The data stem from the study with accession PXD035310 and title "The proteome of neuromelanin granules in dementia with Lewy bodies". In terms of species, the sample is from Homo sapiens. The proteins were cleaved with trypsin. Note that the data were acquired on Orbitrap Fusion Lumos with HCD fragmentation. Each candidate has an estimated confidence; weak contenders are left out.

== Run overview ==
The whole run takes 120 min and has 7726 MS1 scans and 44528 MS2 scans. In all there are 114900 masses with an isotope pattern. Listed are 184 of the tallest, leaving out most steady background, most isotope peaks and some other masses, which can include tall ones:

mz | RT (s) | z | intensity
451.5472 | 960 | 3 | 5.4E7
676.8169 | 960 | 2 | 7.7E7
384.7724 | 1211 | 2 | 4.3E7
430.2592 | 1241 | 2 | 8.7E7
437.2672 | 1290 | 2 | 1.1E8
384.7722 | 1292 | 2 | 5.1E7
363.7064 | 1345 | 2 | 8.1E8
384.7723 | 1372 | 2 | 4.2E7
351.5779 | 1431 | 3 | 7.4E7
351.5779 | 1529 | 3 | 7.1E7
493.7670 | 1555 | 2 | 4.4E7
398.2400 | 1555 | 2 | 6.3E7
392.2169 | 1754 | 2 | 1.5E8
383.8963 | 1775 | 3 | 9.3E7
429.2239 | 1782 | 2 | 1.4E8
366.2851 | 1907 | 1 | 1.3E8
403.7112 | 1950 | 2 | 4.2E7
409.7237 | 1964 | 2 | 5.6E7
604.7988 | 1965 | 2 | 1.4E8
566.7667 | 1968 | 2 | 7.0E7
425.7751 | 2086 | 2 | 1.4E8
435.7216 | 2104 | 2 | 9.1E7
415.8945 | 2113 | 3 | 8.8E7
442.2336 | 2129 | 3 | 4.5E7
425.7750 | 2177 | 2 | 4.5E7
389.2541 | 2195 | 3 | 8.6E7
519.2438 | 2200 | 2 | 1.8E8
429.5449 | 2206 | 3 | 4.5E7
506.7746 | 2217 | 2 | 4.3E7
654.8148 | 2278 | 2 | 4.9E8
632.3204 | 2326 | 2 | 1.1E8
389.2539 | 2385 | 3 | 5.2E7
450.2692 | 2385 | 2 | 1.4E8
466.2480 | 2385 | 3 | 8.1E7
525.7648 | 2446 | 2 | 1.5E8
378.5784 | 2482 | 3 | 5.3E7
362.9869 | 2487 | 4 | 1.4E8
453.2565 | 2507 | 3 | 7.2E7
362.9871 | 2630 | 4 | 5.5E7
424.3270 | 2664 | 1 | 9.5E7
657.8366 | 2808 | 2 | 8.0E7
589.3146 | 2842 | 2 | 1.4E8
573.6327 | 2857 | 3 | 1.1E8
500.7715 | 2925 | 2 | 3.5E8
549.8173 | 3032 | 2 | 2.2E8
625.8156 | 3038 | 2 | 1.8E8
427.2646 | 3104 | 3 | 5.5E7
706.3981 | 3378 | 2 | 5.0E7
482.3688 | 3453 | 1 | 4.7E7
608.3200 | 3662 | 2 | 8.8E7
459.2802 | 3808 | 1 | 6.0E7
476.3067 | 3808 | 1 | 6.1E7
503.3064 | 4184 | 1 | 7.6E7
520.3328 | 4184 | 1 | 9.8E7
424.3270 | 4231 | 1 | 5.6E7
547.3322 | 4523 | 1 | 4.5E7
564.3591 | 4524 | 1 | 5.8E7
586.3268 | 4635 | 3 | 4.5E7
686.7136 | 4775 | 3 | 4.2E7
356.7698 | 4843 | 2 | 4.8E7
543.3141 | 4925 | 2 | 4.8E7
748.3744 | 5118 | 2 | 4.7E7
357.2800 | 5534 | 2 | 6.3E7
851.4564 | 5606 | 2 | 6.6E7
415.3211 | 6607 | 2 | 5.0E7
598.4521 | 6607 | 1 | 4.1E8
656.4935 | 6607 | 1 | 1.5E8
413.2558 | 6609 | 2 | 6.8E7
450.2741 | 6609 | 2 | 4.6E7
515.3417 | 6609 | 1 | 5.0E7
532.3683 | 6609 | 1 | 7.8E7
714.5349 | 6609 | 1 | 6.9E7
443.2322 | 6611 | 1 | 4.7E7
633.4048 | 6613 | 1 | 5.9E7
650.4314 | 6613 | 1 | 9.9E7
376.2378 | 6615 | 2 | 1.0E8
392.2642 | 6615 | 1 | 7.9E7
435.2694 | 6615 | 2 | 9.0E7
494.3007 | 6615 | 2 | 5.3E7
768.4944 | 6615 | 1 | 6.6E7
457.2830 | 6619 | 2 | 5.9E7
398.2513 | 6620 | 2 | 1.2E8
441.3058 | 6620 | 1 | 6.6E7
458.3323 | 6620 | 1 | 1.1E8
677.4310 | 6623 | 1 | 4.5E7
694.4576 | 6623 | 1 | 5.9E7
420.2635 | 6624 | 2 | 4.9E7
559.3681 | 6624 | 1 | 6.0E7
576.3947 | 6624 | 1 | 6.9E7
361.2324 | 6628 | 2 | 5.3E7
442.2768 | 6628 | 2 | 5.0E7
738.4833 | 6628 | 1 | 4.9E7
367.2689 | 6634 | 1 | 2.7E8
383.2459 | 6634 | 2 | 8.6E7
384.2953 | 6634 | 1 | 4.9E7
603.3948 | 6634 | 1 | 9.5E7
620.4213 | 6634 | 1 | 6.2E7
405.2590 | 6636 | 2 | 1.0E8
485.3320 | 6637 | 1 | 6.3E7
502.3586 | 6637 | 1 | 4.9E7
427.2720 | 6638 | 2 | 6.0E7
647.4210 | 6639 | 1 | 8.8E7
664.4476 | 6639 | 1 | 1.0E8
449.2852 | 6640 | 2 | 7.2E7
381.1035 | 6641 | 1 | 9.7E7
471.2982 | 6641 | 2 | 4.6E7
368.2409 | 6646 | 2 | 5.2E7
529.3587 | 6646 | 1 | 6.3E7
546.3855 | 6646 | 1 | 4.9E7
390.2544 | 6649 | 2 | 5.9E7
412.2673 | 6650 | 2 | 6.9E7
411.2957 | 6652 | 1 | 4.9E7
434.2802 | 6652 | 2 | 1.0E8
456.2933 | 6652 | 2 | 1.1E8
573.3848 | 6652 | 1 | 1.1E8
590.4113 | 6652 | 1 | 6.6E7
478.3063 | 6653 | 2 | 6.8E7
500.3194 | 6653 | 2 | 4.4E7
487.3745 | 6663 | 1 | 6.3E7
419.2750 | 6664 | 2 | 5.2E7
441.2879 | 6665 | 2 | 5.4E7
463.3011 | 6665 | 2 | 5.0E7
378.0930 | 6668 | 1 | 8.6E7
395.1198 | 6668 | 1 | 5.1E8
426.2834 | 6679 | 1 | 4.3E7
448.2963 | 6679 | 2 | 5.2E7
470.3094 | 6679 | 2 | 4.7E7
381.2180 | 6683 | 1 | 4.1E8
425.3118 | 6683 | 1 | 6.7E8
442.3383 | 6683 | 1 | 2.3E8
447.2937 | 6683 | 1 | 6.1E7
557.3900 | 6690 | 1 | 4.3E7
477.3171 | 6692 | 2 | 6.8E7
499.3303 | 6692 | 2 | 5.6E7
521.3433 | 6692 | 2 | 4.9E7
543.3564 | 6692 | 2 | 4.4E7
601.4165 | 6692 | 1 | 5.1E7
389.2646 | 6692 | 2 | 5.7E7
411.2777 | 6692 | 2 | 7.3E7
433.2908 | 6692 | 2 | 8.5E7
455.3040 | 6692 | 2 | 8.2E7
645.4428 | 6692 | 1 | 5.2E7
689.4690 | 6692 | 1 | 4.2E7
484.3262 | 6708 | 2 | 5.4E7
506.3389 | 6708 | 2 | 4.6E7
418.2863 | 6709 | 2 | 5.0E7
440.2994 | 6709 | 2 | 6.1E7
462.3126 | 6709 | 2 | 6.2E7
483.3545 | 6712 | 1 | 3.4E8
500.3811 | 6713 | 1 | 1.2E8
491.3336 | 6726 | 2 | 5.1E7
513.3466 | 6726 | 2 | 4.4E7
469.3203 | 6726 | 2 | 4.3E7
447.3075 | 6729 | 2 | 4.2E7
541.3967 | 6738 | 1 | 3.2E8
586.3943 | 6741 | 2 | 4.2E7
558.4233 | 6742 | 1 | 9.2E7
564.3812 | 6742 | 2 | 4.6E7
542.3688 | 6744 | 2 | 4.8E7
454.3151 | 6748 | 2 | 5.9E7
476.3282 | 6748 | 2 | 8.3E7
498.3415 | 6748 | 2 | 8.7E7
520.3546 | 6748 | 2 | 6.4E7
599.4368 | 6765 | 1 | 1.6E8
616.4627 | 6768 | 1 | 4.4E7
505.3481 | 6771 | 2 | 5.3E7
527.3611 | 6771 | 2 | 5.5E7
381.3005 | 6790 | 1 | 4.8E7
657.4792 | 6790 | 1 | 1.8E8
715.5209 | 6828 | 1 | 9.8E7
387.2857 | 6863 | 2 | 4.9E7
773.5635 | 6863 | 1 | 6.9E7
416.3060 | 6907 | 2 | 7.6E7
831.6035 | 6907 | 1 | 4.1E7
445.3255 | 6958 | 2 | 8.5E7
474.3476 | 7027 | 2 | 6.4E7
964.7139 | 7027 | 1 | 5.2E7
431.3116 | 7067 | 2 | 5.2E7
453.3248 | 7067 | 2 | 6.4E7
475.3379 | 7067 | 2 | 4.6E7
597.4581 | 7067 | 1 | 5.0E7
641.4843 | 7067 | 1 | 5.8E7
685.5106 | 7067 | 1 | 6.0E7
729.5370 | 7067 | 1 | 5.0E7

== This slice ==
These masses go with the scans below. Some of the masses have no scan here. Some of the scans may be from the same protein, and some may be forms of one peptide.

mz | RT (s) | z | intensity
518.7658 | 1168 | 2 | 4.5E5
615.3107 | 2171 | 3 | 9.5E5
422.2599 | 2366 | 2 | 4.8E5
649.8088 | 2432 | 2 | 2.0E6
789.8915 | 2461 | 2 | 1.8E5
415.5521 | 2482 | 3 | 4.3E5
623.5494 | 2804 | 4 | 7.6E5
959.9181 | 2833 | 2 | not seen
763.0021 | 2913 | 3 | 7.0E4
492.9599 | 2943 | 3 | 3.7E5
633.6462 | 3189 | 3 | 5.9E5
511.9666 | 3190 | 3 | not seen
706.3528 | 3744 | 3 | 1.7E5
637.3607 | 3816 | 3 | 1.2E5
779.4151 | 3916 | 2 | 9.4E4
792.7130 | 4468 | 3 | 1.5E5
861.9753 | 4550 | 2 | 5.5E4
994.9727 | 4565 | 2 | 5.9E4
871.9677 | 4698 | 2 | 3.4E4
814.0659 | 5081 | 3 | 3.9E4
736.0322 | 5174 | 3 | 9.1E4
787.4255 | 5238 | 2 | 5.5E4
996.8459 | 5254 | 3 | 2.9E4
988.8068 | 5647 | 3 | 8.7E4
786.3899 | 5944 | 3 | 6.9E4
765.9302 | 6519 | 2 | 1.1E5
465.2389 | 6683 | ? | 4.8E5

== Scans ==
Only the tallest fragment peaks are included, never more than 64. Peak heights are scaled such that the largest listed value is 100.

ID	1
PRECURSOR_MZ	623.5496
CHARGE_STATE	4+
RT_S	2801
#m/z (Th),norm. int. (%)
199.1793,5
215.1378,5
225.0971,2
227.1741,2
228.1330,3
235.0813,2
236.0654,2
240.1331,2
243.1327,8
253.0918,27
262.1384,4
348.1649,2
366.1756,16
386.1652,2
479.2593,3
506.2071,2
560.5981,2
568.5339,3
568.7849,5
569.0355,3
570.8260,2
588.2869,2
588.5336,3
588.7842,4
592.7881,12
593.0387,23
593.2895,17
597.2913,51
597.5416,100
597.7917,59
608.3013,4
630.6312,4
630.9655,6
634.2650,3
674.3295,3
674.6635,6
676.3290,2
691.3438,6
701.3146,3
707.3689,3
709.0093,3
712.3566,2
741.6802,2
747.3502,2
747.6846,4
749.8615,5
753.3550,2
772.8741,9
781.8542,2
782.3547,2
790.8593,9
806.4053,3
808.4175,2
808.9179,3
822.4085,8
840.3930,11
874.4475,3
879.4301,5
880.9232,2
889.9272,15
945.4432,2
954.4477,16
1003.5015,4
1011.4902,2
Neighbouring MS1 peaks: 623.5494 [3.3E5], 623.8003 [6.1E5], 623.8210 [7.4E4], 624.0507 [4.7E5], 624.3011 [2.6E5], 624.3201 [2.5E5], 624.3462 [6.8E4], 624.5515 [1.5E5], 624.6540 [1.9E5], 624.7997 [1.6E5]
Ions assigned: none made
Likeliest peptide: no peptide assigned

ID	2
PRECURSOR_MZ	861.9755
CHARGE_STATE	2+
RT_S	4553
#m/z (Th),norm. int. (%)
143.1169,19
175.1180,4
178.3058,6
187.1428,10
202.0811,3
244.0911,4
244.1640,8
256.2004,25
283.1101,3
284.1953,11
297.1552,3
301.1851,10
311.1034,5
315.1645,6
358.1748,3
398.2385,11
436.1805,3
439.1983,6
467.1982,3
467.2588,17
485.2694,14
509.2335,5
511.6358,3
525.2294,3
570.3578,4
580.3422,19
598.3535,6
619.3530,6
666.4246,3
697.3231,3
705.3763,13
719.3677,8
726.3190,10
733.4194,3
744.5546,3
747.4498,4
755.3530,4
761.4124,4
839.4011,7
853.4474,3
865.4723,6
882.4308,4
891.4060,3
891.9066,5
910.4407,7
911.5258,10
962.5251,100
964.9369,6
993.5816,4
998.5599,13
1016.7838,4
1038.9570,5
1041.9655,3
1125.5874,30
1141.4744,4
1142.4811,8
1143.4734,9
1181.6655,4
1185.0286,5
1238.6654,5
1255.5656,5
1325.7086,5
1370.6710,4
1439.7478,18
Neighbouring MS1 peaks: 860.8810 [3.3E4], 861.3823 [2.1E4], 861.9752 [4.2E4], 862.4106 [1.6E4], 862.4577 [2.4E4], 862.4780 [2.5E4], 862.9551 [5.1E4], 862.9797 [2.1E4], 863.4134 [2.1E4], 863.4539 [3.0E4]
Ions assigned: 244.1640: y2 +PK; 865.4723: y8; 962.5251: y9 +P; 1125.5874: y10 +Y; 1238.6654: y11 +L; 1325.7086: y12 +S; 1439.7478: y13 +N; 284.1953: b2 +[+57.0215]-LI; 398.2385: b3 +N; 485.2694: b4 +S; 598.3535: b5 +L; 761.4124: b6 +Y; 467.2588: b4-H2O; 580.3422: b5-H2O; 143.1169: a1; 256.2004: a2; 570.3578: a5; 733.4194: a6; 202.0811: NS internal; 297.1552: INS-H2O internal; 315.1645: INS internal; 358.1748: YPP internal; 509.2335: PPGQE internal
Likeliest peptide: [+57.0215]-LINSLYPPGQEPIPK
Confidence: 0.70
Runners-up: something else (0.30)

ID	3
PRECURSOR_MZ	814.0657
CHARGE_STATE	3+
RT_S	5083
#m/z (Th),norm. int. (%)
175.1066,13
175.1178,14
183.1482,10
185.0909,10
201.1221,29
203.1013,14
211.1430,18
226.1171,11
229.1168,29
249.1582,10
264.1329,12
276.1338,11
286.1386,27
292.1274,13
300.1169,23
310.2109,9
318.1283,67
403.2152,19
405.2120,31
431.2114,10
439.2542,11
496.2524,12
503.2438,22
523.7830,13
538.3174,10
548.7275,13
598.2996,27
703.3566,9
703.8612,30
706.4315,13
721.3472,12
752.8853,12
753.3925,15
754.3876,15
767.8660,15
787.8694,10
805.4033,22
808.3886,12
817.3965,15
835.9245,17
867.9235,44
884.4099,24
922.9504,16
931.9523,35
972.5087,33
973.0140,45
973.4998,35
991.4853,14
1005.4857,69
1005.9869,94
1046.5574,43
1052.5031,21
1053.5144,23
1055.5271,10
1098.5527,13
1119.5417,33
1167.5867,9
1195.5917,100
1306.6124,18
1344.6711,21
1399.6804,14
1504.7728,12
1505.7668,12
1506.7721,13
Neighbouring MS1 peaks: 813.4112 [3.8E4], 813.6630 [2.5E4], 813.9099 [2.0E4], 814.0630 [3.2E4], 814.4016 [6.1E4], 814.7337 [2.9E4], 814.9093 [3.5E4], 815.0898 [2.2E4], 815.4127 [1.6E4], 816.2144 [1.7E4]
Ions assigned: 175.1178: y1 +R; 991.4853: y9; 496.2524: y9++; 1306.6124: y11 +WE; 767.8660: y13++ +DL; 817.3965: y14++ +V; 867.9235: y15++ +T; 931.9523: y16++ +Q; 1005.4857: y17++ +F; 1119.5417: y19++ +DI; 203.1013: b2 +TT; 318.1283: b3 +D; 431.2114: b4 +I; 835.9245: y15-CH4SO++; 922.9504: y16-H2O++; 1053.5144: y18-NH3++; 185.0909: b2-H2O; 300.1169: b3-H2O; 175.1066: a2; 403.2152: a4; 808.3886: parent-NH3+++; 1005.9869: y17++ isotope
Likeliest peptide: TTDIFQTVDLWEGKDM[+15.9949]AAVQR
Confidence: 0.99
Runners-up: none in contention

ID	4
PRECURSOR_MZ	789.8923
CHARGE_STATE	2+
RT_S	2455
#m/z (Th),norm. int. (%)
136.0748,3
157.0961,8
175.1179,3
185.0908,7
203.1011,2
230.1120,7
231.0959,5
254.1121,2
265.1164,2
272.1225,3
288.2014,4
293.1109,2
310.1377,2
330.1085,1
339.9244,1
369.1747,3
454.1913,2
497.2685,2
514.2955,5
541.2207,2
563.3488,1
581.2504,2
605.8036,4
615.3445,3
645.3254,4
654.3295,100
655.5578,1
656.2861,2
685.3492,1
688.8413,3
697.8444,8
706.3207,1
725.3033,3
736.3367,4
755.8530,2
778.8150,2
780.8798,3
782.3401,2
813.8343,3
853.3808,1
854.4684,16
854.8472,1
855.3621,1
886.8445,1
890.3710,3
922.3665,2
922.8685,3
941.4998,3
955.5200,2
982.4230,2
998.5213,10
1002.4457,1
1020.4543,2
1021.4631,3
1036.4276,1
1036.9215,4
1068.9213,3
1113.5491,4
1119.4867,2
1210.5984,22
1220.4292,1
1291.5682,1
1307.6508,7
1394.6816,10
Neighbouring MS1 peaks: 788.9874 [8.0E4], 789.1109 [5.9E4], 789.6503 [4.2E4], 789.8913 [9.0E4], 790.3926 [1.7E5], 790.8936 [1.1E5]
Ions assigned: 175.1179: y1 +R; 288.2014: y2 +I; 514.2955: y4 +PE; 615.3445: y5 +T; 854.4684: y8 +PAA; 941.4998: y9 +S; 998.5213: y10 +G; 1113.5491: y11 +D; 1210.5984: y12 +P; 605.8036: y12++; 1307.6508: y13 +P; 654.3295: y13++; 1394.6816: y14 +S; 697.8444: y14++; 185.0908: b2 +SP; 272.1225: b3 +S; 369.1747: b4 +P; 581.2504: b6 +PD; 725.3033: b8 +GS; 1291.5682: b14; 497.2685: y4-NH3; 645.3254: y13-H2O++; 688.8413: y14-H2O++; 254.1121: b3-H2O; 157.0961: a2; 780.8798: parent-H2O++; 310.1377: PPD internal; 454.1913: PPDGS internal
Likeliest peptide: SPSPPDGSPAATPEIR
Confidence: 0.99
Runners-up: none in contention

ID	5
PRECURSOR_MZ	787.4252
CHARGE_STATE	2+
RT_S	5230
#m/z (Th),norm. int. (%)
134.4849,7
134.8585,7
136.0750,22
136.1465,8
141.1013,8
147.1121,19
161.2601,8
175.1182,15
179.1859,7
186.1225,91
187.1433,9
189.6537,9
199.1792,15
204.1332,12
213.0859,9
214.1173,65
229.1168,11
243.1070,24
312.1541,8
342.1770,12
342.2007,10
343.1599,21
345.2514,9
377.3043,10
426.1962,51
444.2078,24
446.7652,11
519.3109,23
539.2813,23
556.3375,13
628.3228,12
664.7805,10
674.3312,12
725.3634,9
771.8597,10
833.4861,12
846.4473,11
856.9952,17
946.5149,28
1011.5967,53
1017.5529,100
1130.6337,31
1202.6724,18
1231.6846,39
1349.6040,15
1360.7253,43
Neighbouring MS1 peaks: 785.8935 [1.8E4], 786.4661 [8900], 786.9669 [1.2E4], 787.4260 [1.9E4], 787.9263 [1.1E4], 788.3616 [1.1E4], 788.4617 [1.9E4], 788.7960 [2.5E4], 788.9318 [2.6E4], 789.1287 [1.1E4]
Ions assigned: 147.1121: y1 +K; 519.3109: y5; 946.5149: y9; 1017.5529: y10 +A; 1130.6337: y11 +I; 1231.6846: y12 +T; 1360.7253: y13 +E; 214.1173: b2 +[+57.0215]-GV; 343.1599: b3 +E; 444.2078: b4 +T; 628.3228: b6 +IA; 426.1962: b4-H2O; 539.2813: b5-H2O; 186.1225: a2; 229.1168: VE internal
Likeliest peptide: [+57.0215]-GVETIANDVVSLATK
Confidence: 0.70
Runners-up: something else (0.30)

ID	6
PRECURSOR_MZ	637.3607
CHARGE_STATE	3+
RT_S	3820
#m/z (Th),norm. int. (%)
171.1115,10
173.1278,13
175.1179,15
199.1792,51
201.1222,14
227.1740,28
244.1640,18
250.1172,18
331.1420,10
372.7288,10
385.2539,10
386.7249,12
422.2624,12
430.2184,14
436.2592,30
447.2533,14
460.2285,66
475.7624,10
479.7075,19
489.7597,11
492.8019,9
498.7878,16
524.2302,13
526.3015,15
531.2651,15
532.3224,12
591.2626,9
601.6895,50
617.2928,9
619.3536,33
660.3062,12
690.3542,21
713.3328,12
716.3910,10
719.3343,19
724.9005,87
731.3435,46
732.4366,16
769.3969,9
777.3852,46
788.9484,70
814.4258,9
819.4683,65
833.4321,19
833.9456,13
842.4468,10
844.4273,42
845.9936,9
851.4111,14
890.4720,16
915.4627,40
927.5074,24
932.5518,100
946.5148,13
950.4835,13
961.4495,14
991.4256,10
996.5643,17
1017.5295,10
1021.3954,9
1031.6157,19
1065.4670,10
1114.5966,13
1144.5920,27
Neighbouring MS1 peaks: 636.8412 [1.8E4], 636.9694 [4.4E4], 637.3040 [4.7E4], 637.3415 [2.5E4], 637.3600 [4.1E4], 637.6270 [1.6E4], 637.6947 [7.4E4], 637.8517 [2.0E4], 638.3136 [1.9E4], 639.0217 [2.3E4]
Ions assigned: 175.1179: y1 +R; 385.2539: y3 +PI; 532.3224: y4 +F; 619.3536: y5 +S; 732.4366: y6 +L; 819.4683: y7 +S; 932.5518: y8 +L; 1031.6157: y9 +V; 842.4468: y14++; 227.1740: b2 +II; 489.7597: b8++; 769.3969: y13-H2O++; 890.4720: y15-NH3++; 199.1792: a2
Likeliest peptide: IIKP[+15.9949]C[+57.0215]NHVLSLSFPIR
Confidence: 0.55
Runners-up: IIKPC[+57.0215]NH[+15.9949]VLSLSFPIR (0.15); something else (0.30)
Positional isomers that this scan does not fully resolve.

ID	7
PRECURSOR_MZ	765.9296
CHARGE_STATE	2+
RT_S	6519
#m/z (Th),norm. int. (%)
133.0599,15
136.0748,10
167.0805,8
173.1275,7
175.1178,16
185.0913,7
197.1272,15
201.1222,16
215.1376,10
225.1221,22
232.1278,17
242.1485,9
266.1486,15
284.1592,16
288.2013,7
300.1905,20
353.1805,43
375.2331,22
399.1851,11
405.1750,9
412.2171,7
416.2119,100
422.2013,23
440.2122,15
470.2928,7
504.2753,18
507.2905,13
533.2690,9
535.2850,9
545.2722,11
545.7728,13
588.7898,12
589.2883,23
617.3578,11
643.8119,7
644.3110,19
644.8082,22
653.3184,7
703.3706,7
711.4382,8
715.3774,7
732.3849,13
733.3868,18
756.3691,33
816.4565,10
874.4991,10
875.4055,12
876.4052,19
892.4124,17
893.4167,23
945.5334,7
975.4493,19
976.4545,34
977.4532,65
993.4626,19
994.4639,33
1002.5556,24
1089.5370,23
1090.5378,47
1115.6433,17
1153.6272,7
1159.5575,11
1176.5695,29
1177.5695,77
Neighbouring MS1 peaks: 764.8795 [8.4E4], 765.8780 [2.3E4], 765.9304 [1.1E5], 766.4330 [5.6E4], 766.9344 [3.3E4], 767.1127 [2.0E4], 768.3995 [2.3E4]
Ions assigned: 133.0599: y1 +N; 232.1278: y2 +V; 416.2119: y4 +PS; 201.1222: b2 +SL; 300.1905: b3 +V; 470.2928: b5 +IG; 711.4382: b7 +LQ; 874.4991: b8 +Y; 945.5334: b9 +A; 1002.5556: b10 +G; 1115.6433: b11 +I; 399.1851: y4-NH3; 173.1275: a2; 242.1485: AGI internal; 266.1486: PSV-H2O internal; 284.1592: PSV internal; 136.0748: imm Y
Likeliest peptide: SLVIGLQYAGIPSVN
Confidence: 0.99
Runners-up: none in contention

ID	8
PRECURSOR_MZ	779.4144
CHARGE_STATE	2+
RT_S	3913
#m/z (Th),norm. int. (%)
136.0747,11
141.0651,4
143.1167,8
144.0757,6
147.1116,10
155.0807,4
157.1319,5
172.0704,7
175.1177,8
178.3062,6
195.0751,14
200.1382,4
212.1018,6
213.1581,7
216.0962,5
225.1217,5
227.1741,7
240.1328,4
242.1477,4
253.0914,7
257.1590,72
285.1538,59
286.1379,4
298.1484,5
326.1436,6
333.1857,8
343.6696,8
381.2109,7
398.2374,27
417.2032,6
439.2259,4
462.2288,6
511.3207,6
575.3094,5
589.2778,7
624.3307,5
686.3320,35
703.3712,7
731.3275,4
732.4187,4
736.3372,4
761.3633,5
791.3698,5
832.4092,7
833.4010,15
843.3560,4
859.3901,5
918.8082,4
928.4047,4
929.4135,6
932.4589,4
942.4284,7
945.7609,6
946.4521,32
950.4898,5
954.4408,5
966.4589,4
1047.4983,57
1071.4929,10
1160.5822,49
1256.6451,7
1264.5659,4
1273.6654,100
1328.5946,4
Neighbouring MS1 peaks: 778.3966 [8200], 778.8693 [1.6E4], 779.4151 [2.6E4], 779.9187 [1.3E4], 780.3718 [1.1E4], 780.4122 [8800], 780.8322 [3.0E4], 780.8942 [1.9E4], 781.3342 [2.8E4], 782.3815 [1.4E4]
Ions assigned: 175.1177: y1 +R; 333.1857: y3 +SA; 462.2288: y4 +E; 575.3094: y5 +L; 703.3712: y6 +Q; 832.4092: y7 +E; 946.4521: y8 +N; 1047.4983: y9 +T; 1160.5822: y10 +L; 1273.6654: y11 +L; 172.0704: b1 +[+57.0215]-N; 285.1538: b2 +I; 398.2374: b3 +L; 511.3207: b4 +L; 1256.6451: y11-NH3; 381.2109: b3-NH3; 144.0757: a1; 257.1590: a2; 216.0962: TN internal; 227.1741: IL internal; 242.1477: QL internal
Likeliest peptide: [+57.0215]-NILLTNEQLESAR
Confidence: 0.85
Runners-up: something else (0.15)

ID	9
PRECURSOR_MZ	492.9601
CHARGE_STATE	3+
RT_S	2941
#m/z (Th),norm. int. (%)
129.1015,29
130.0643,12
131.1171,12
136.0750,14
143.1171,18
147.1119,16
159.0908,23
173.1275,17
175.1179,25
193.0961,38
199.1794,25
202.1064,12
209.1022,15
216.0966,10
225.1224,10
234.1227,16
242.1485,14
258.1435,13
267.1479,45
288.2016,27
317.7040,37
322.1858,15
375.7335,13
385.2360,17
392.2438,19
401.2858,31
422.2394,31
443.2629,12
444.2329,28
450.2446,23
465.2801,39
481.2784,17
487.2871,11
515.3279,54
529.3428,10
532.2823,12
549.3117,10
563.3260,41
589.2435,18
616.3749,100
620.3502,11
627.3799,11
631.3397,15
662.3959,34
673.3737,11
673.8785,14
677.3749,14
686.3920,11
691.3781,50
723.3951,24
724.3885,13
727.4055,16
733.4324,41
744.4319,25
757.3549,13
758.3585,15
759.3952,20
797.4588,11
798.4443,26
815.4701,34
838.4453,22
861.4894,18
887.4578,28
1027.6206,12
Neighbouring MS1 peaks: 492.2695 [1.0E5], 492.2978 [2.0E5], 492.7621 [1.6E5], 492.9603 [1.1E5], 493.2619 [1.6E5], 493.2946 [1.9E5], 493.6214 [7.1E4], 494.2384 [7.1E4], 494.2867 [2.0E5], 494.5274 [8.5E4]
Ions assigned: 175.1179: y1 +R; 288.2016: y2 +L; 401.2858: y3 +L; 515.3279: y4 +N; 616.3749: y5 +T; 744.4319: y6 +Q; 815.4701: y7 +A; 1027.6206: y9 +LV; 242.1485: b2 +LQ; 450.2446: b4 +AH; 563.3260: b5 +L; 662.3959: b6 +V; 733.4324: b7 +A; 861.4894: b8 +Q; 727.4055: y6-NH3; 797.4588: y7-H2O; 798.4443: y7-NH3; 673.8785: y12-NH3++; 225.1224: b2-NH3; 422.2394: b8-H2O++; 487.2871: parent-NH3+++; 209.1022: AH internal; 216.0966: TN internal; 322.1858: AHL internal
Likeliest peptide: LQAHLVAQTNLLR
Confidence: 0.99
Runners-up: none in contention

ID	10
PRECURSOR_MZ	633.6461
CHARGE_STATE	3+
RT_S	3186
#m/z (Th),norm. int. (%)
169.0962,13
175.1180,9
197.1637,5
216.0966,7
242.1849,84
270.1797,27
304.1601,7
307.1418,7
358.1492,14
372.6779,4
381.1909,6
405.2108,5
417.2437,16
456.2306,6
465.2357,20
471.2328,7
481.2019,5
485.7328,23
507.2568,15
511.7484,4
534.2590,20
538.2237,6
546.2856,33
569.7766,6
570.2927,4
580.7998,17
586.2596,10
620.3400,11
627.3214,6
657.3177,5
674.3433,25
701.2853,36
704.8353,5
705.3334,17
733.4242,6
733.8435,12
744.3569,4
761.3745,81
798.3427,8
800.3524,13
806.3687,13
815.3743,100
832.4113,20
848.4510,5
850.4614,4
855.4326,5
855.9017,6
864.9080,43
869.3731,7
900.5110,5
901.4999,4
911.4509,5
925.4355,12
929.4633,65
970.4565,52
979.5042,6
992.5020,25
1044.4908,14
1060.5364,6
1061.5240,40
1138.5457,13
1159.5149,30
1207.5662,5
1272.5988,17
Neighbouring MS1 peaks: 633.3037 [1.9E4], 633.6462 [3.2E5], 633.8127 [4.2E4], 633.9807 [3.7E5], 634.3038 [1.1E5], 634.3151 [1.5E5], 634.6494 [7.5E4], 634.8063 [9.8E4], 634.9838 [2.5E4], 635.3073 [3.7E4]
Ions assigned: 175.1180: y1 +R; 304.1601: y2 +E; 417.2437: y3 +I; 546.2856: y4 +E; 674.3433: y5 +Q; 761.3745: y6 +S; 381.1909: y6++; 832.4113: y7 +A; 929.4633: y8 +P; 465.2357: y8++; 1044.4908: y9 +D; 1159.5149: y10 +D; 1272.5988: y11 +L; 705.3334: y12++ +H; 733.8435: y13++ +G; 815.3743: y14++ +Y; 864.9080: y15++ +V; 270.1797: b2 +[+57.0215]-IV; 627.3214: b5 +YGH; 855.4326: b7 +LD; 970.4565: b8 +D; 485.7328: b8++; 534.2590: b9++ +P; 1138.5457: b10 +A; 569.7766: b10++; 657.3177: y5-NH3; 372.6779: y6-NH3++; 911.4509: y8-H2O; 456.2306: y8-H2O++; 806.3687: y14-H2O++; 855.9017: y15-H2O++; 1207.5662: b11-H2O; 242.1849: a2; 169.0962: PA internal; 216.0966: SQ internal; 358.1492: YGH internal; 471.2328: YGHL internal; 481.2019: HLDD internal
Likeliest peptide: [+57.0215]-IVYGHLDDPASQEIER
Confidence: 0.70
Runners-up: something else (0.30)

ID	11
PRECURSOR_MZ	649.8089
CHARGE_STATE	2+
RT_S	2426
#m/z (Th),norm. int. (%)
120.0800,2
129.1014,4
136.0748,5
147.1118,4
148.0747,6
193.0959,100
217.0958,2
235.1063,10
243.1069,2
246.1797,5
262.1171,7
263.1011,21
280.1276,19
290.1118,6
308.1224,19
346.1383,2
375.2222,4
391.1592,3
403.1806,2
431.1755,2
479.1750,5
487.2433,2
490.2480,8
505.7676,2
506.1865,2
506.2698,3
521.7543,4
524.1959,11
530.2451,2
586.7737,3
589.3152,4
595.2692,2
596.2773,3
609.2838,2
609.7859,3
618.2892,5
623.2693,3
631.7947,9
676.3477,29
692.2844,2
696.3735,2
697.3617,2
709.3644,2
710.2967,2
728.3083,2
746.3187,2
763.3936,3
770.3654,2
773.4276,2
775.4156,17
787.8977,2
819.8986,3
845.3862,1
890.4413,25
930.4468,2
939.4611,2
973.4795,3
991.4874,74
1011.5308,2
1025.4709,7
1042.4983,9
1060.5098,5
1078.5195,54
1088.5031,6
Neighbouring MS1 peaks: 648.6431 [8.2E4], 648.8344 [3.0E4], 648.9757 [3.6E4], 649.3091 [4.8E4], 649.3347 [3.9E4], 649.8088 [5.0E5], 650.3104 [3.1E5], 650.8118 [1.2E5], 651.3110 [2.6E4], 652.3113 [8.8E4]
Ions assigned: 147.1118: y1 +K; 246.1797: y2 +V; 375.2222: y3 +E; 490.2480: y4 +D; 589.3152: y5 +V; 676.3477: y6 +S; 775.4156: y7 +V; 890.4413: y8 +D; 991.4874: y9 +T; 1078.5195: y10 +S; 308.1224: b2 +[+57.0215]-YS; 524.1959: b4 +TD; 623.2693: b5 +V; 710.2967: b6 +S; 129.1014: y1-H2O; 973.4795: y9-H2O; 487.2433: y9-H2O++; 1060.5098: y10-H2O; 290.1118: b2-H2O; 391.1592: b3-H2O; 506.1865: b4-H2O; 692.2844: b6-H2O; 193.0959: a1; 280.1276: a2; 595.2692: a5; 403.1806: STDV internal; 431.1755: SVDE internal; 136.0748: imm Y
Likeliest peptide: [+57.0215]-YSTDVSVDEVK
Confidence: 0.65
Runners-up: something else (0.35)

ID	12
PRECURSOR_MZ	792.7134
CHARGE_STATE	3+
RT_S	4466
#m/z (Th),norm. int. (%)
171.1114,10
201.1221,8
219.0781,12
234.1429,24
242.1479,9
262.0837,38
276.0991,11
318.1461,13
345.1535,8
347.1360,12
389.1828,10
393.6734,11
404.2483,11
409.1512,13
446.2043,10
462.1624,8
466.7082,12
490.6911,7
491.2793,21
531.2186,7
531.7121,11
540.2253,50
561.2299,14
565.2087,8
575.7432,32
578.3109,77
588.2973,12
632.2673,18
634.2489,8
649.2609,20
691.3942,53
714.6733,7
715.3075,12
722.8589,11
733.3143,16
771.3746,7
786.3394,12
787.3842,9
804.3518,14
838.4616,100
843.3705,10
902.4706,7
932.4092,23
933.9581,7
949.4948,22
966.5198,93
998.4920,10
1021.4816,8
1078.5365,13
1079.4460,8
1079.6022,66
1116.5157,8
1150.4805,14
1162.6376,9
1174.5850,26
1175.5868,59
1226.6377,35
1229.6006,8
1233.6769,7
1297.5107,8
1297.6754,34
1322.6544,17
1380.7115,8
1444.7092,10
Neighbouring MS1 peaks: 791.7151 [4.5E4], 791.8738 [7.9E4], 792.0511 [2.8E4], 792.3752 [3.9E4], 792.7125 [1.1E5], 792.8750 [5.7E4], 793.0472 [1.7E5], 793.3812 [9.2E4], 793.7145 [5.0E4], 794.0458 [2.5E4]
Ions assigned: 234.1429: y2 +SK; 404.2483: y4 +GL; 491.2793: y5 +S; 578.3109: y6 +S; 691.3942: y7 +I; 838.4616: y8 +F; 966.5198: y9 +Q; 1079.6022: y10 +L; 1444.7092: y13 +MAM[+31.9898]; 722.8589: y13++; 171.1114: b2 +VA; 318.1461: b3 +M[+15.9949]; 446.2043: b4 +Q; 561.2299: b5 +D; 632.2673: b6 +A; 733.3143: b7 +T; 804.3518: b8 +A; 932.4092: b9 +Q; 1297.5107: b12 +MAM[+31.9898]; 949.4948: y9-NH3; 1021.4816: y19-NH3++; 715.3075: b7-H2O; 786.3394: b8-H2O; 771.3746: parent-CH4SO+++; 201.1221: IS internal; 219.0781: AM[+15.9949] internal; 242.1479: LQ internal; 276.0991: M[+15.9949]Q internal; 347.1360: AM[+15.9949]Q internal; 462.1624: AM[+15.9949]QD internal
Likeliest peptide: VAM[+15.9949]QDATAQMAM[+31.9898]LQFISSGLSK
Confidence: 0.60
Runners-up: VAM[+15.9949]QDATAQM[+31.9898]AMLQFISSGLSK (0.30)
Positional isomers that this scan does not fully resolve.

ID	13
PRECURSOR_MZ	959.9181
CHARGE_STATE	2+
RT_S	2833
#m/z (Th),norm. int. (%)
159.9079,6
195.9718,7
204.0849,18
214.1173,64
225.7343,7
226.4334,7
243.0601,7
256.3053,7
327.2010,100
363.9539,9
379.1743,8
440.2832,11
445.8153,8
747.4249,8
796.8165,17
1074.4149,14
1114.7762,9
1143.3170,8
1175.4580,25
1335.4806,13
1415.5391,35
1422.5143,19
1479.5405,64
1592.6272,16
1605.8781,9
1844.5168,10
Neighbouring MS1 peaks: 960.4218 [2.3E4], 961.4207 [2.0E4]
Ions assigned: 379.1743: y3 +M[+15.9949]GR; 1074.4149: y9; 1175.4580: y10 +T; 1335.4806: y11 +C[+57.0215]; 1422.5143: y12 +S; 1479.5405: y13 +G; 1592.6272: y14 +I; 796.8165: y14++; 214.1173: b2 +[+57.0215]-VG; 327.2010: b3 +L; 440.2832: b4 +I; 1415.5391: y13-CH4SO
Likeliest peptide: [+57.0215]-VGLIGSC[+57.0215]TNSSYEDM[+15.9949]GR
Confidence: 0.70
Runners-up: something else (0.30)

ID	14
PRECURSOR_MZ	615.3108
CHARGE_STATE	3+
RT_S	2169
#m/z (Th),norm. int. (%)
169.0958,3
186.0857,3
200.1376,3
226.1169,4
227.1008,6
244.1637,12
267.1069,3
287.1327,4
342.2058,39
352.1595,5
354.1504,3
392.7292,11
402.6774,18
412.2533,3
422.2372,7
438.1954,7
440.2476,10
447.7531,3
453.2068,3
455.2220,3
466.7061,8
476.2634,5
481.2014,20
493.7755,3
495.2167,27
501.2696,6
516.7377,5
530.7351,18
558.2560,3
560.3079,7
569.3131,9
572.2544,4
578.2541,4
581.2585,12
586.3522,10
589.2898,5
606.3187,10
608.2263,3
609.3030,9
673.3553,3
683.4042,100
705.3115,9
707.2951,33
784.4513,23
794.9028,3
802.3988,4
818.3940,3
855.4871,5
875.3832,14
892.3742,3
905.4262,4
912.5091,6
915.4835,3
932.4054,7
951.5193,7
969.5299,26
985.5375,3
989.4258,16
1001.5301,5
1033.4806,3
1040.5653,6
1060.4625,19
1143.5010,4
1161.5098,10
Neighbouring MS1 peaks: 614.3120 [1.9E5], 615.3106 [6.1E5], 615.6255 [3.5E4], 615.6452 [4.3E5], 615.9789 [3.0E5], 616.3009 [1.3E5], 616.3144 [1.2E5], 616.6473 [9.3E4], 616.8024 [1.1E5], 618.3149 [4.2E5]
Ions assigned: 244.1637: y2 +PK; 586.3522: y6; 683.4042: y7 +P; 342.2058: y7++; 784.4513: y8 +T; 392.7292: y8++; 855.4871: y9 +A; 912.5091: y10 +G; 969.5299: y11 +G; 1040.5653: y12 +A; 569.3131: y13++ +P; 352.1595: b3 +VN[+0.9840]H; 481.2014: b4 +E; 578.2541: b5 +P; 707.2951: b6 +E; 354.1504: b6++; 402.6774: b7++ +P; 875.3832: b8 +A; 438.1954: b8++; 932.4054: b9 +G; 466.7061: b9++; 989.4258: b10 +G; 495.2167: b10++; 1060.4625: b11 +A; 530.7351: b11++; 1161.5098: b12 +T; 581.2585: b12++; 447.7531: y10-H2O++; 951.5193: y11-H2O; 476.2634: y11-H2O++; 560.3079: y13-H2O++; 673.3553: y15-H2O++; 1143.5010: b12-H2O; 572.2544: b12-H2O++; 453.2068: a4; 609.3030: parent-H2O+++; 169.0958: PA internal; 186.0857: AGG internal; 226.1169: PAG internal; 227.1008: EP internal; 267.1069: HE internal; 287.1327: GGAT internal; 440.2476: PGATL internal; 455.2220: PAGGAT internal
Likeliest peptide: VN[+0.9840]HEPEPAGGATPGATLPK
Confidence: 0.95
Runners-up: none in contention

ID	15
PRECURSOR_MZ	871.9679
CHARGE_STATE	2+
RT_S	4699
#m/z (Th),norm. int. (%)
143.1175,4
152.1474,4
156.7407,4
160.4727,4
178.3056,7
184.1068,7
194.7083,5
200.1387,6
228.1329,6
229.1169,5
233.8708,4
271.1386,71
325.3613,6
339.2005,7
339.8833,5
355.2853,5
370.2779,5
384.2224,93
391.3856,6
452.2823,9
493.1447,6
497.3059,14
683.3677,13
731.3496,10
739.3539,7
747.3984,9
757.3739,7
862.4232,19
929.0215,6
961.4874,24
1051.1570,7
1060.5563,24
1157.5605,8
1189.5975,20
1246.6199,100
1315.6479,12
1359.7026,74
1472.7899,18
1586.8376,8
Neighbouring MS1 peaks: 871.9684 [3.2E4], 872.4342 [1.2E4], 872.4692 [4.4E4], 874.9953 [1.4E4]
Ions assigned: 747.3984: y7; 862.4232: y8 +D; 961.4874: y9 +V; 1060.5563: y10 +V; 1189.5975: y11 +E; 1246.6199: y12 +G; 1359.7026: y13 +I; 1472.7899: y14 +I; 1586.8376: y15 +N; 271.1386: b2 +[+57.0215]-VN; 384.2224: b3 +I; 497.3059: b4 +I; 683.3677: b6 +GE; 200.1387: NI-CO internal; 228.1329: NI internal; 229.1169: EV internal
Likeliest peptide: [+57.0215]-VNIIGEVVDQGSTNLK
Confidence: 0.85
Runners-up: something else (0.15)

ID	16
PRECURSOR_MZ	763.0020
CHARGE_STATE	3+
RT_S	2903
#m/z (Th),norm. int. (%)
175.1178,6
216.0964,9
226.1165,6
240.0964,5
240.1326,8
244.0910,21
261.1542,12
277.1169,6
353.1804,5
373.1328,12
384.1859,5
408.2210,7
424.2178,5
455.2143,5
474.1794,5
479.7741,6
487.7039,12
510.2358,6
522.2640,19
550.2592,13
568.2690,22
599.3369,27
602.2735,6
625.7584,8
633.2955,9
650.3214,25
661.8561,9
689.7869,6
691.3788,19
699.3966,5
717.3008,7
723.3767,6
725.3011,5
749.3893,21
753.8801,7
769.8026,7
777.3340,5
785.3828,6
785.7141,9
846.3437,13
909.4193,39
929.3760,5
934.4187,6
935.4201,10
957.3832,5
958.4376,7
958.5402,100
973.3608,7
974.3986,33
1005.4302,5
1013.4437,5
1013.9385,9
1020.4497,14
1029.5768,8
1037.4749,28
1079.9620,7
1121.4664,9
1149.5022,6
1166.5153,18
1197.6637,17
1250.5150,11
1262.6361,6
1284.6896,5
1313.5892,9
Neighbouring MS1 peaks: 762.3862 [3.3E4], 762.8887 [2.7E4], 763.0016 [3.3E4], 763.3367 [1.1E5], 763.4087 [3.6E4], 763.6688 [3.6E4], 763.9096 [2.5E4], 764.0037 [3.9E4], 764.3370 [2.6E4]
Ions assigned: 261.1542: y2 +NK; 408.2210: y3 +F; 522.2640: y4 +N; 650.3214: y5 +Q; 749.3893: y6 +V; 909.4193: y7 +C[+57.0215]; 455.2143: y7++; 1037.4749: y8 +Q; 1166.5153: y9 +E; 1313.5892: y10 +F; 1079.9620: y17++; 244.0910: b2 +[+57.0215]-AD; 373.1328: b3 +E; 474.1794: b4 +T; 602.2735: b5 +K; 717.3008: b6 +D; 846.3437: b7 +E; 974.3986: b8 +Q; 487.7039: b8++; 1121.4664: b9 +F; 1250.5150: b10 +E; 625.7584: b10++; 689.7869: b11++ +Q; 769.8026: b12++ +C[+57.0215]; 633.2955: y5-NH3; 1020.4497: y8-NH3; 1149.5022: y9-NH3; 777.3340: y12-NH3++; 1013.4437: y16-H2O++; 216.0964: a2; 277.1169: FE internal; 1013.9385: y16-H2O++ isotope
Likeliest peptide: [+57.0215]-ADETKDEQFEQC[+57.0215]VQNFNK
Confidence: 0.70
Runners-up: AD[+57.0215]ETKDEQFEQC[+57.0215]VQNFNK (0.10); something else (0.20)
Positional isomers that this scan does not fully resolve.

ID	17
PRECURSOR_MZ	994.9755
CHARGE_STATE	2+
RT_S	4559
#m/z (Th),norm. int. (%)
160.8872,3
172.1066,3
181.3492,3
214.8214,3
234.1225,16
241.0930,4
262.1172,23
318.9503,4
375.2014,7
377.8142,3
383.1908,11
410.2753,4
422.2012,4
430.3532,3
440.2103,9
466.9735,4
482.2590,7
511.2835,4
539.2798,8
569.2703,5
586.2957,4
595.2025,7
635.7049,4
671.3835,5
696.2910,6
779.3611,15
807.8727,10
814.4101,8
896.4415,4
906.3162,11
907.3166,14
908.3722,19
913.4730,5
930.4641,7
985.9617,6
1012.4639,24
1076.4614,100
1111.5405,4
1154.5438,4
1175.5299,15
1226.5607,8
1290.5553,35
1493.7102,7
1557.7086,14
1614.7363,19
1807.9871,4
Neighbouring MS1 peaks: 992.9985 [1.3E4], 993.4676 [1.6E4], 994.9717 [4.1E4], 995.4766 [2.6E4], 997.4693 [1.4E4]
Ions assigned: 696.2910: y6; 908.3722: y8 +PD; 1076.4614: y10 +PA; 1175.5299: y11 +V; 1290.5553: y12 +D; 1557.7086: y15 +PGI; 779.3611: y15++; 1614.7363: y16 +G; 807.8727: y16++; 262.1172: b2 +[+57.0215]-GF; 375.2014: b3 +I; 586.2957: b6 +GPG; 814.4101: b8 +ID; 913.4730: b9 +V; 1012.4639: y10-CH4SO; 1226.5607: y12-CH4SO; 1493.7102: y15-CH4SO; 234.1225: a2; 985.9617: parent-H2O++; 383.1908: PGID internal; 482.2590: PGIDV internal
Likeliest peptide: [+57.0215]-GFIGPGIDVPAPDM[+15.9949]STGER
Confidence: 0.65
Runners-up: something else (0.35)

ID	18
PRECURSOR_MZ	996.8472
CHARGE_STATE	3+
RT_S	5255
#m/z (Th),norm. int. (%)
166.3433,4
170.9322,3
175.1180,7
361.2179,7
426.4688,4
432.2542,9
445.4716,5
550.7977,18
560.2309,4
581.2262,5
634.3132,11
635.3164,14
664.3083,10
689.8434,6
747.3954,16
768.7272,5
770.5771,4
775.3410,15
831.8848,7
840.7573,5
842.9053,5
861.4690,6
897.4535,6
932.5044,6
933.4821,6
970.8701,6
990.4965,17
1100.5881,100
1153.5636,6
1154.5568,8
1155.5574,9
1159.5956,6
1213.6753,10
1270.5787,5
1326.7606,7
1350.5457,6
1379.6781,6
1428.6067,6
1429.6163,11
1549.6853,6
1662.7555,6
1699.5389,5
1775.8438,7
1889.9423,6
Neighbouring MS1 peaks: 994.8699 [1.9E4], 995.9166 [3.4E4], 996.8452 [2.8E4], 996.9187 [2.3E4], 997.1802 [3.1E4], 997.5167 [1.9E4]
Ions assigned: 861.4690: y7; 932.5044: y8 +A; 1100.5881: y10 +PA; 550.7977: y10++; 1213.6753: y11 +I; 1326.7606: y12 +L; 1159.5956: b11; 1549.6853: b14 +DC[+57.0215]D; 775.3410: b14++; 1662.7555: b15 +I; 831.8848: b15++; 1775.8438: b16 +L
Likeliest peptide: AKPYEGSILEADC[+57.0215]DILIPAASEK[+27.9949]QLTK
Confidence: 0.35
Runners-up: something else (0.65)

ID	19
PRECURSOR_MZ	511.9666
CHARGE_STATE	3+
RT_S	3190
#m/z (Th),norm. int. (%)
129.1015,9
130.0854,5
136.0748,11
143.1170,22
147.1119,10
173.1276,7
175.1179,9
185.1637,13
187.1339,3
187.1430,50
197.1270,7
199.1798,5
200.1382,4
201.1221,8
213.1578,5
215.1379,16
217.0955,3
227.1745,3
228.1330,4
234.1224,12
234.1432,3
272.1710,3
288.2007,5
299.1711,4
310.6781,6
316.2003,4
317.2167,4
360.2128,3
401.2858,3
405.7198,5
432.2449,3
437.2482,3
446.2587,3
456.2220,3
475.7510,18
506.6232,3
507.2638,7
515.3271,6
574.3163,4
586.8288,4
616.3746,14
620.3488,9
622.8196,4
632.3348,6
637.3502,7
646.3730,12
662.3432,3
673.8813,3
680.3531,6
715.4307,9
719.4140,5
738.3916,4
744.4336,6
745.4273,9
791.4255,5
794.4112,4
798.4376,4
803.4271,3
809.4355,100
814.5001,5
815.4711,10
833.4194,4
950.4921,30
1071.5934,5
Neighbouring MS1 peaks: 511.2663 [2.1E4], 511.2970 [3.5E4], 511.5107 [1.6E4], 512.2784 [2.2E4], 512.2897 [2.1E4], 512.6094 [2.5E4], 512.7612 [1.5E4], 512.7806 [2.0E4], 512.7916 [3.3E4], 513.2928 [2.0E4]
Relative to scan 9, this peptide measures about 57.02 Da heavier. Recurring here: scan 9's y1, y2, y3, y4, y5, y6 and y7. Shifted by that mass: that scan's b2 to 299.1711, b4 to 507.2638, b5 to 620.3488, b6 to 719.4140.
Ions assigned: 175.1179: y1 +R; 288.2007: y2 +L; 401.2858: y3 +L; 515.3271: y4 +N; 616.3746: y5 +T; 744.4336: y6 +Q; 815.4711: y7 +A; 299.1711: b2 +[+57.0215]-LQ; 507.2638: b4 +AH; 620.3488: b5 +L; 310.6781: b5++; 719.4140: b6 +V; 360.2128: b6++; 798.4376: y7-NH3; 673.8813: y12-NH3++; 143.1170: a1
Likeliest peptide: [+57.0215]-LQAHLVAQTNLLR
Confidence: 0.70
Runners-up: something else (0.30)

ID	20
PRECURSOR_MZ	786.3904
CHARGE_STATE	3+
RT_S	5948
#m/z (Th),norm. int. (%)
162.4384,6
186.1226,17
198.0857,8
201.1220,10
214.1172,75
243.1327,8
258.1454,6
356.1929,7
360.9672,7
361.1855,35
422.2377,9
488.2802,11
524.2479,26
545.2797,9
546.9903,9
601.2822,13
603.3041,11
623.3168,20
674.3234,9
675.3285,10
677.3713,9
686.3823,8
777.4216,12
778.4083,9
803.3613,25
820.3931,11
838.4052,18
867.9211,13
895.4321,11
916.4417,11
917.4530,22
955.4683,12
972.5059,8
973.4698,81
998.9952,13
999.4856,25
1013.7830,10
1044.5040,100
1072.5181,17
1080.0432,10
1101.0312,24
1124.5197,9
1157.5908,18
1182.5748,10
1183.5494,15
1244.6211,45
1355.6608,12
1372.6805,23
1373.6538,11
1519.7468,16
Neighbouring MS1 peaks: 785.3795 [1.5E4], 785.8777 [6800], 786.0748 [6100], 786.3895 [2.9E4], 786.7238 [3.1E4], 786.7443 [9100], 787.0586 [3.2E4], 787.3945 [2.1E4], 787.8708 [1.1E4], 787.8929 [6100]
Ions assigned: 545.2797: y4; 674.3234: y5 +E; 803.3613: y6 +E; 916.4417: y7 +L; 973.4698: y8 +G; 1044.5040: y9 +A; 1157.5908: y10 +I; 1244.6211: y11 +S; 1372.6805: y12 +Q; 1519.7468: y13 +F; 867.9211: y15++ +NT; 917.4530: y16++ +V; 998.9952: y17++ +Y; 1072.5181: y18++ +F; 1101.0312: y19++ +G; 214.1172: b2 +[+57.0215]-VG; 361.1855: b3 +F; 524.2479: b4 +Y; 623.3168: b5 +V; 838.4052: b7 +NT; 1355.6608: y12-NH3; 820.3931: b7-H2O; 186.1226: a2; 201.1220: SI internal; 243.1327: LE internal
Likeliest peptide: [+57.0215]-VGFYVNTFQSIAGLEENFHK
Confidence: 0.90
Runners-up: none in contention

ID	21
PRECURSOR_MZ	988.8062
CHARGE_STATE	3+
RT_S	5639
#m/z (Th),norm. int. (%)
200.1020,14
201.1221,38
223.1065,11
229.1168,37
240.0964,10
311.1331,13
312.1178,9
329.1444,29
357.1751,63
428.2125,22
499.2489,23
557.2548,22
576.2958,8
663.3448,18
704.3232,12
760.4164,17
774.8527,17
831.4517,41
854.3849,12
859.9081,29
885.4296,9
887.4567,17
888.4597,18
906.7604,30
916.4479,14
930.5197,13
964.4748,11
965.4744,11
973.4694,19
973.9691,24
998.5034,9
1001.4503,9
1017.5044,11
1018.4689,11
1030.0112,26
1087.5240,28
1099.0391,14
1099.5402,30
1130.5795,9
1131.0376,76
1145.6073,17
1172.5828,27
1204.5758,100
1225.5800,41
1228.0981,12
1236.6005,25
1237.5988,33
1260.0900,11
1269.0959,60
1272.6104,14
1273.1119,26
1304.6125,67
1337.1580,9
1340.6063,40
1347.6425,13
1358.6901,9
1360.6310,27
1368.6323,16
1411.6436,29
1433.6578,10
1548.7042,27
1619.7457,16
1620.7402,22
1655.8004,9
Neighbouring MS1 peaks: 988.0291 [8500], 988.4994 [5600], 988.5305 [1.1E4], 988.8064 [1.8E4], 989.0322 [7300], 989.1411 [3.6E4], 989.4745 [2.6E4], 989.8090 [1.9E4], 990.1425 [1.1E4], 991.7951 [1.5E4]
Ions assigned: 663.3448: y5; 964.4748: y8 +SVD; 1225.5800: y11 +GGF; 1340.6063: y12 +N[+0.9840]; 1411.6436: y13 +A; 1548.7042: y14 +H; 774.8527: y14++; 1619.7457: y15 +A; 859.9081: y16++ +V; 916.4479: y17++ +L; 973.4694: y18++ +N; 1030.0112: y19++ +L; 1087.5240: y20++ +D; 1131.0376: y21++ +S; 1204.5758: y22++ +F; 1269.0959: y23++ +E; 1304.6125: y24++ +A; 1368.6323: y25++ +Q; 229.1168: b2 +VE; 357.1751: b3 +Q; 428.2125: b4 +A; 557.2548: b5 +E; 704.3232: b6 +F; 1347.6425: y13-CH4SO; 1099.0391: y21-CH4SO++; 1172.5828: y22-CH4SO++; 1260.0900: y23-H2O++; 1272.6104: y24-CH4SO++; 1001.4503: b9-H2O; 201.1221: a2; 200.1020: QA internal; 311.1331: EQA-H2O internal; 329.1444: EQA internal; 965.4744: y8 isotope; 973.9691: y18++ isotope; 1099.5402: y21-CH4SO++ isotope; 1273.1119: y24-CH4SO++ isotope; 1620.7402: y15 isotope
Likeliest peptide: VEQAEFSDLNLVAHAN[+0.9840]GGFSVDM[+15.9949]EVLR
Confidence: 0.99
Runners-up: none in contention

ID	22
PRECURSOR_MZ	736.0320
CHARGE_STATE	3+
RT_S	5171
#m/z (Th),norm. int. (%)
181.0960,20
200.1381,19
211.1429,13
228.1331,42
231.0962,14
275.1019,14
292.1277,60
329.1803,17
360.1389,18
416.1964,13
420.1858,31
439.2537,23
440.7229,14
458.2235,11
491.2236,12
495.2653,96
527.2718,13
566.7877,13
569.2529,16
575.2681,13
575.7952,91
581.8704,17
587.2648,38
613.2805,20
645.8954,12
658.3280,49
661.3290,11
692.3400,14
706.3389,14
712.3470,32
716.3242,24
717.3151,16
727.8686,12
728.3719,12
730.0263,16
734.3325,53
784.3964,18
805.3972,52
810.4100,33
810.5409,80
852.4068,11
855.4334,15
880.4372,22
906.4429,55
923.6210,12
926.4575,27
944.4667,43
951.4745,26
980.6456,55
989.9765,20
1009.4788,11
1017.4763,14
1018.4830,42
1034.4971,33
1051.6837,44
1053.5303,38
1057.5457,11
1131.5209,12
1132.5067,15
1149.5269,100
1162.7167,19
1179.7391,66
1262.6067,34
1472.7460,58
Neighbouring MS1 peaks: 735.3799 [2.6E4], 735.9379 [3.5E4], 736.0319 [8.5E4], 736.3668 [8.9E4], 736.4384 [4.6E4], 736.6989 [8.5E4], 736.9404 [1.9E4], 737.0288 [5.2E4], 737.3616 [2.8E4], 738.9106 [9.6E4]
Ions assigned: 495.2653: y4; 658.3280: y5 +Y; 805.3972: y6 +F; 906.4429: y7 +T; 1034.4971: y8 +Q; 1149.5269: y9 +D; 575.2681: y9++; 1262.6067: y10 +I; 1472.7460: y12 +PL; 810.4100: y13++ +F; 989.9765: y16++ +TEE; 1018.4830: y17++ +G; 228.1331: b2 +[+57.0215]-LG; 329.1803: b3 +T; 458.2235: b4 +E; 587.2648: b5 +E; 734.3325: b6 +F; 944.4667: b8 +PL; 1057.5457: b9 +I; 1017.4763: y8-NH3; 1131.5209: y9-H2O; 1132.5067: y9-NH3; 727.8686: y12-H2O++; 1009.4788: y17-H2O++; 569.2529: b5-H2O; 716.3242: b6-H2O; 926.4575: b8-H2O; 200.1381: a2; 706.3389: a6; 730.0263: parent-H2O+++; 211.1429: PL internal; 231.0962: TE internal; 360.1389: TEE internal; 439.2537: PLID internal; 728.3719: y12-H2O++ isotope
Likeliest peptide: [+57.0215]-LGTEEFPLIDQTFYPNHK
Confidence: 0.80
Runners-up: something else (0.20)

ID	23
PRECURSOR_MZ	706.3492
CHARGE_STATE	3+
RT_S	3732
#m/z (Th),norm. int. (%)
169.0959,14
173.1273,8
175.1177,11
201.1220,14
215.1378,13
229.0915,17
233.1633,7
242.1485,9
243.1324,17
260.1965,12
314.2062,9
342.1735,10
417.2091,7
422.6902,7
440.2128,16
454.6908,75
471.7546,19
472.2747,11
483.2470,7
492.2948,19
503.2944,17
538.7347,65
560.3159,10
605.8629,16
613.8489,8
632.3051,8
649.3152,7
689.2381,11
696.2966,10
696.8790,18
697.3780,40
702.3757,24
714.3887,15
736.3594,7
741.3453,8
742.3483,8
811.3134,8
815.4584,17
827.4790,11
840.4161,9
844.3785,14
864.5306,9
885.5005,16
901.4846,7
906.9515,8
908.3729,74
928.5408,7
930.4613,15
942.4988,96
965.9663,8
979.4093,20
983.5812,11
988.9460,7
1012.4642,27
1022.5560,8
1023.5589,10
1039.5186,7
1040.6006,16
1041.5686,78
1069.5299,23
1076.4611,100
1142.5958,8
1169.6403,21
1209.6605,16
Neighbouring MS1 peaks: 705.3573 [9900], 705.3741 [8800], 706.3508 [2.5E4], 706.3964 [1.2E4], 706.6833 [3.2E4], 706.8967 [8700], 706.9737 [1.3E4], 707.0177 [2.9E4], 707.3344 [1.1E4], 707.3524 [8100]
Ions assigned: 175.1177: y1 +R; 696.2966: y6; 811.3134: y7 +D; 908.3729: y8 +P; 454.6908: y8++; 979.4093: y9 +A; 1076.4611: y10 +P; 538.7347: y10++; 503.2944: b4; 560.3159: b5 +G; 714.3887: b7 +PG; 827.4790: b8 +I; 942.4988: b9 +D; 471.7546: b9++; 1041.5686: b10 +V; 1209.6605: b12 +PA; 844.3785: y8-CH4SO; 422.6902: y8-CH4SO++; 1012.4642: y10-CH4SO; 1023.5589: b10-H2O; 169.0959: PA internal
Likeliest peptide: K[+57.0215]GFIGPGIDVPAPDM[+15.9949]STGER
Confidence: 0.30
Runners-up: [+57.0215]-KGFIGPGIDVPAPDM[+15.9949]STGER (0.25); something else (0.45)
Positional isomers that this scan does not fully resolve.

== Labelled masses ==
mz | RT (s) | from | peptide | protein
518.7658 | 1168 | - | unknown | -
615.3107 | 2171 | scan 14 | VN[+0.9840]HEPEPAGGATPGATLPK | BIN1
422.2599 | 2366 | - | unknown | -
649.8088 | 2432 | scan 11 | [+57.0215]-YSTDVSVDEVK (uncertain) | GLUD1 (or a close relative), if the peptide is right
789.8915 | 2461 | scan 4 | SPSPPDGSPAATPEIR | BIN1
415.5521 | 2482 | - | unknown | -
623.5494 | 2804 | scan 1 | unknown | -
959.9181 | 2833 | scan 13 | [+57.0215]-VGLIGSC[+57.0215]TNSSYEDM[+15.9949]GR (uncertain) | ACO2, if the peptide is right
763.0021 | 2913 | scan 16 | [+57.0215]-ADETKDEQFEQC[+57.0215]VQNFNK (uncertain) | BIN1, if the peptide is right
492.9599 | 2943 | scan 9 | LQAHLVAQTNLLR | BIN1
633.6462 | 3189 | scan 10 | [+57.0215]-IVYGHLDDPASQEIER (uncertain) | ACO2, if the peptide is right
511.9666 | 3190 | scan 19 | [+57.0215]-LQAHLVAQTNLLR (uncertain) | BIN1, if the peptide is right
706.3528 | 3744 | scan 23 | K[+57.0215]GFIGPGIDVPAPDM[+15.9949]STGER (only a guess) | GLUD1, if the peptide is right
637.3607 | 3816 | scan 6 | IIKP[+15.9949]C[+57.0215]NHVLSLSFPIR (uncertain) | GLUD1 (or a close relative), if the peptide is right
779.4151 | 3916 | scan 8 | [+57.0215]-NILLTNEQLESAR | SFXN1
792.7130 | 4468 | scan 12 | VAM[+15.9949]QDATAQMAM[+31.9898]LQFISSGLSK (site uncertain) | ACO2
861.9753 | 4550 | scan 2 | [+57.0215]-LINSLYPPGQEPIPK (uncertain) | TAGLN3, if the peptide is right
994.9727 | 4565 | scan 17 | [+57.0215]-GFIGPGIDVPAPDM[+15.9949]STGER (uncertain) | GLUD1, if the peptide is right
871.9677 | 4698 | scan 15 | [+57.0215]-VNIIGEVVDQGSTNLK | ADD3
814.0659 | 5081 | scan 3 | TTDIFQTVDLWEGKDM[+15.9949]AAVQR | TAGLN3
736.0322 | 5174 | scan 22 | [+57.0215]-LGTEEFPLIDQTFYPNHK (uncertain) | SYN1, if the peptide is right
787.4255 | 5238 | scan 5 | [+57.0215]-GVETIANDVVSLATK (uncertain) | DLAT, if the peptide is right
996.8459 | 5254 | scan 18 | AKPYEGSILEADC[+57.0215]DILIPAASEK[+27.9949]QLTK (only a guess) | GLUD1, if the peptide is right
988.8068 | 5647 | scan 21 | VEQAEFSDLNLVAHAN[+0.9840]GGFSVDM[+15.9949]EVLR | SYN1
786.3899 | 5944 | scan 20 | [+57.0215]-VGFYVNTFQSIAGLEENFHK | BIN1
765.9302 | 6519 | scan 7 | SLVIGLQYAGIPSVN | SYN1
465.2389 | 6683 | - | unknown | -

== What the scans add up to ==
- Scans 4, 9, 14 and 20: 4 peptides of Myc box-dependent-interacting protein 1 (BIN1, O00499). These scans cover residues 190-202, 235-254 and 296-330 of its 593 residues. Scans 16 and 19 may belong here too.
- Scans 7 and 21: 2 peptides of Synapsin-1 (SYN1, P17600). These scans cover residues 143-169 and 200-214 of its 705 residues. Scan 22 may belong here too.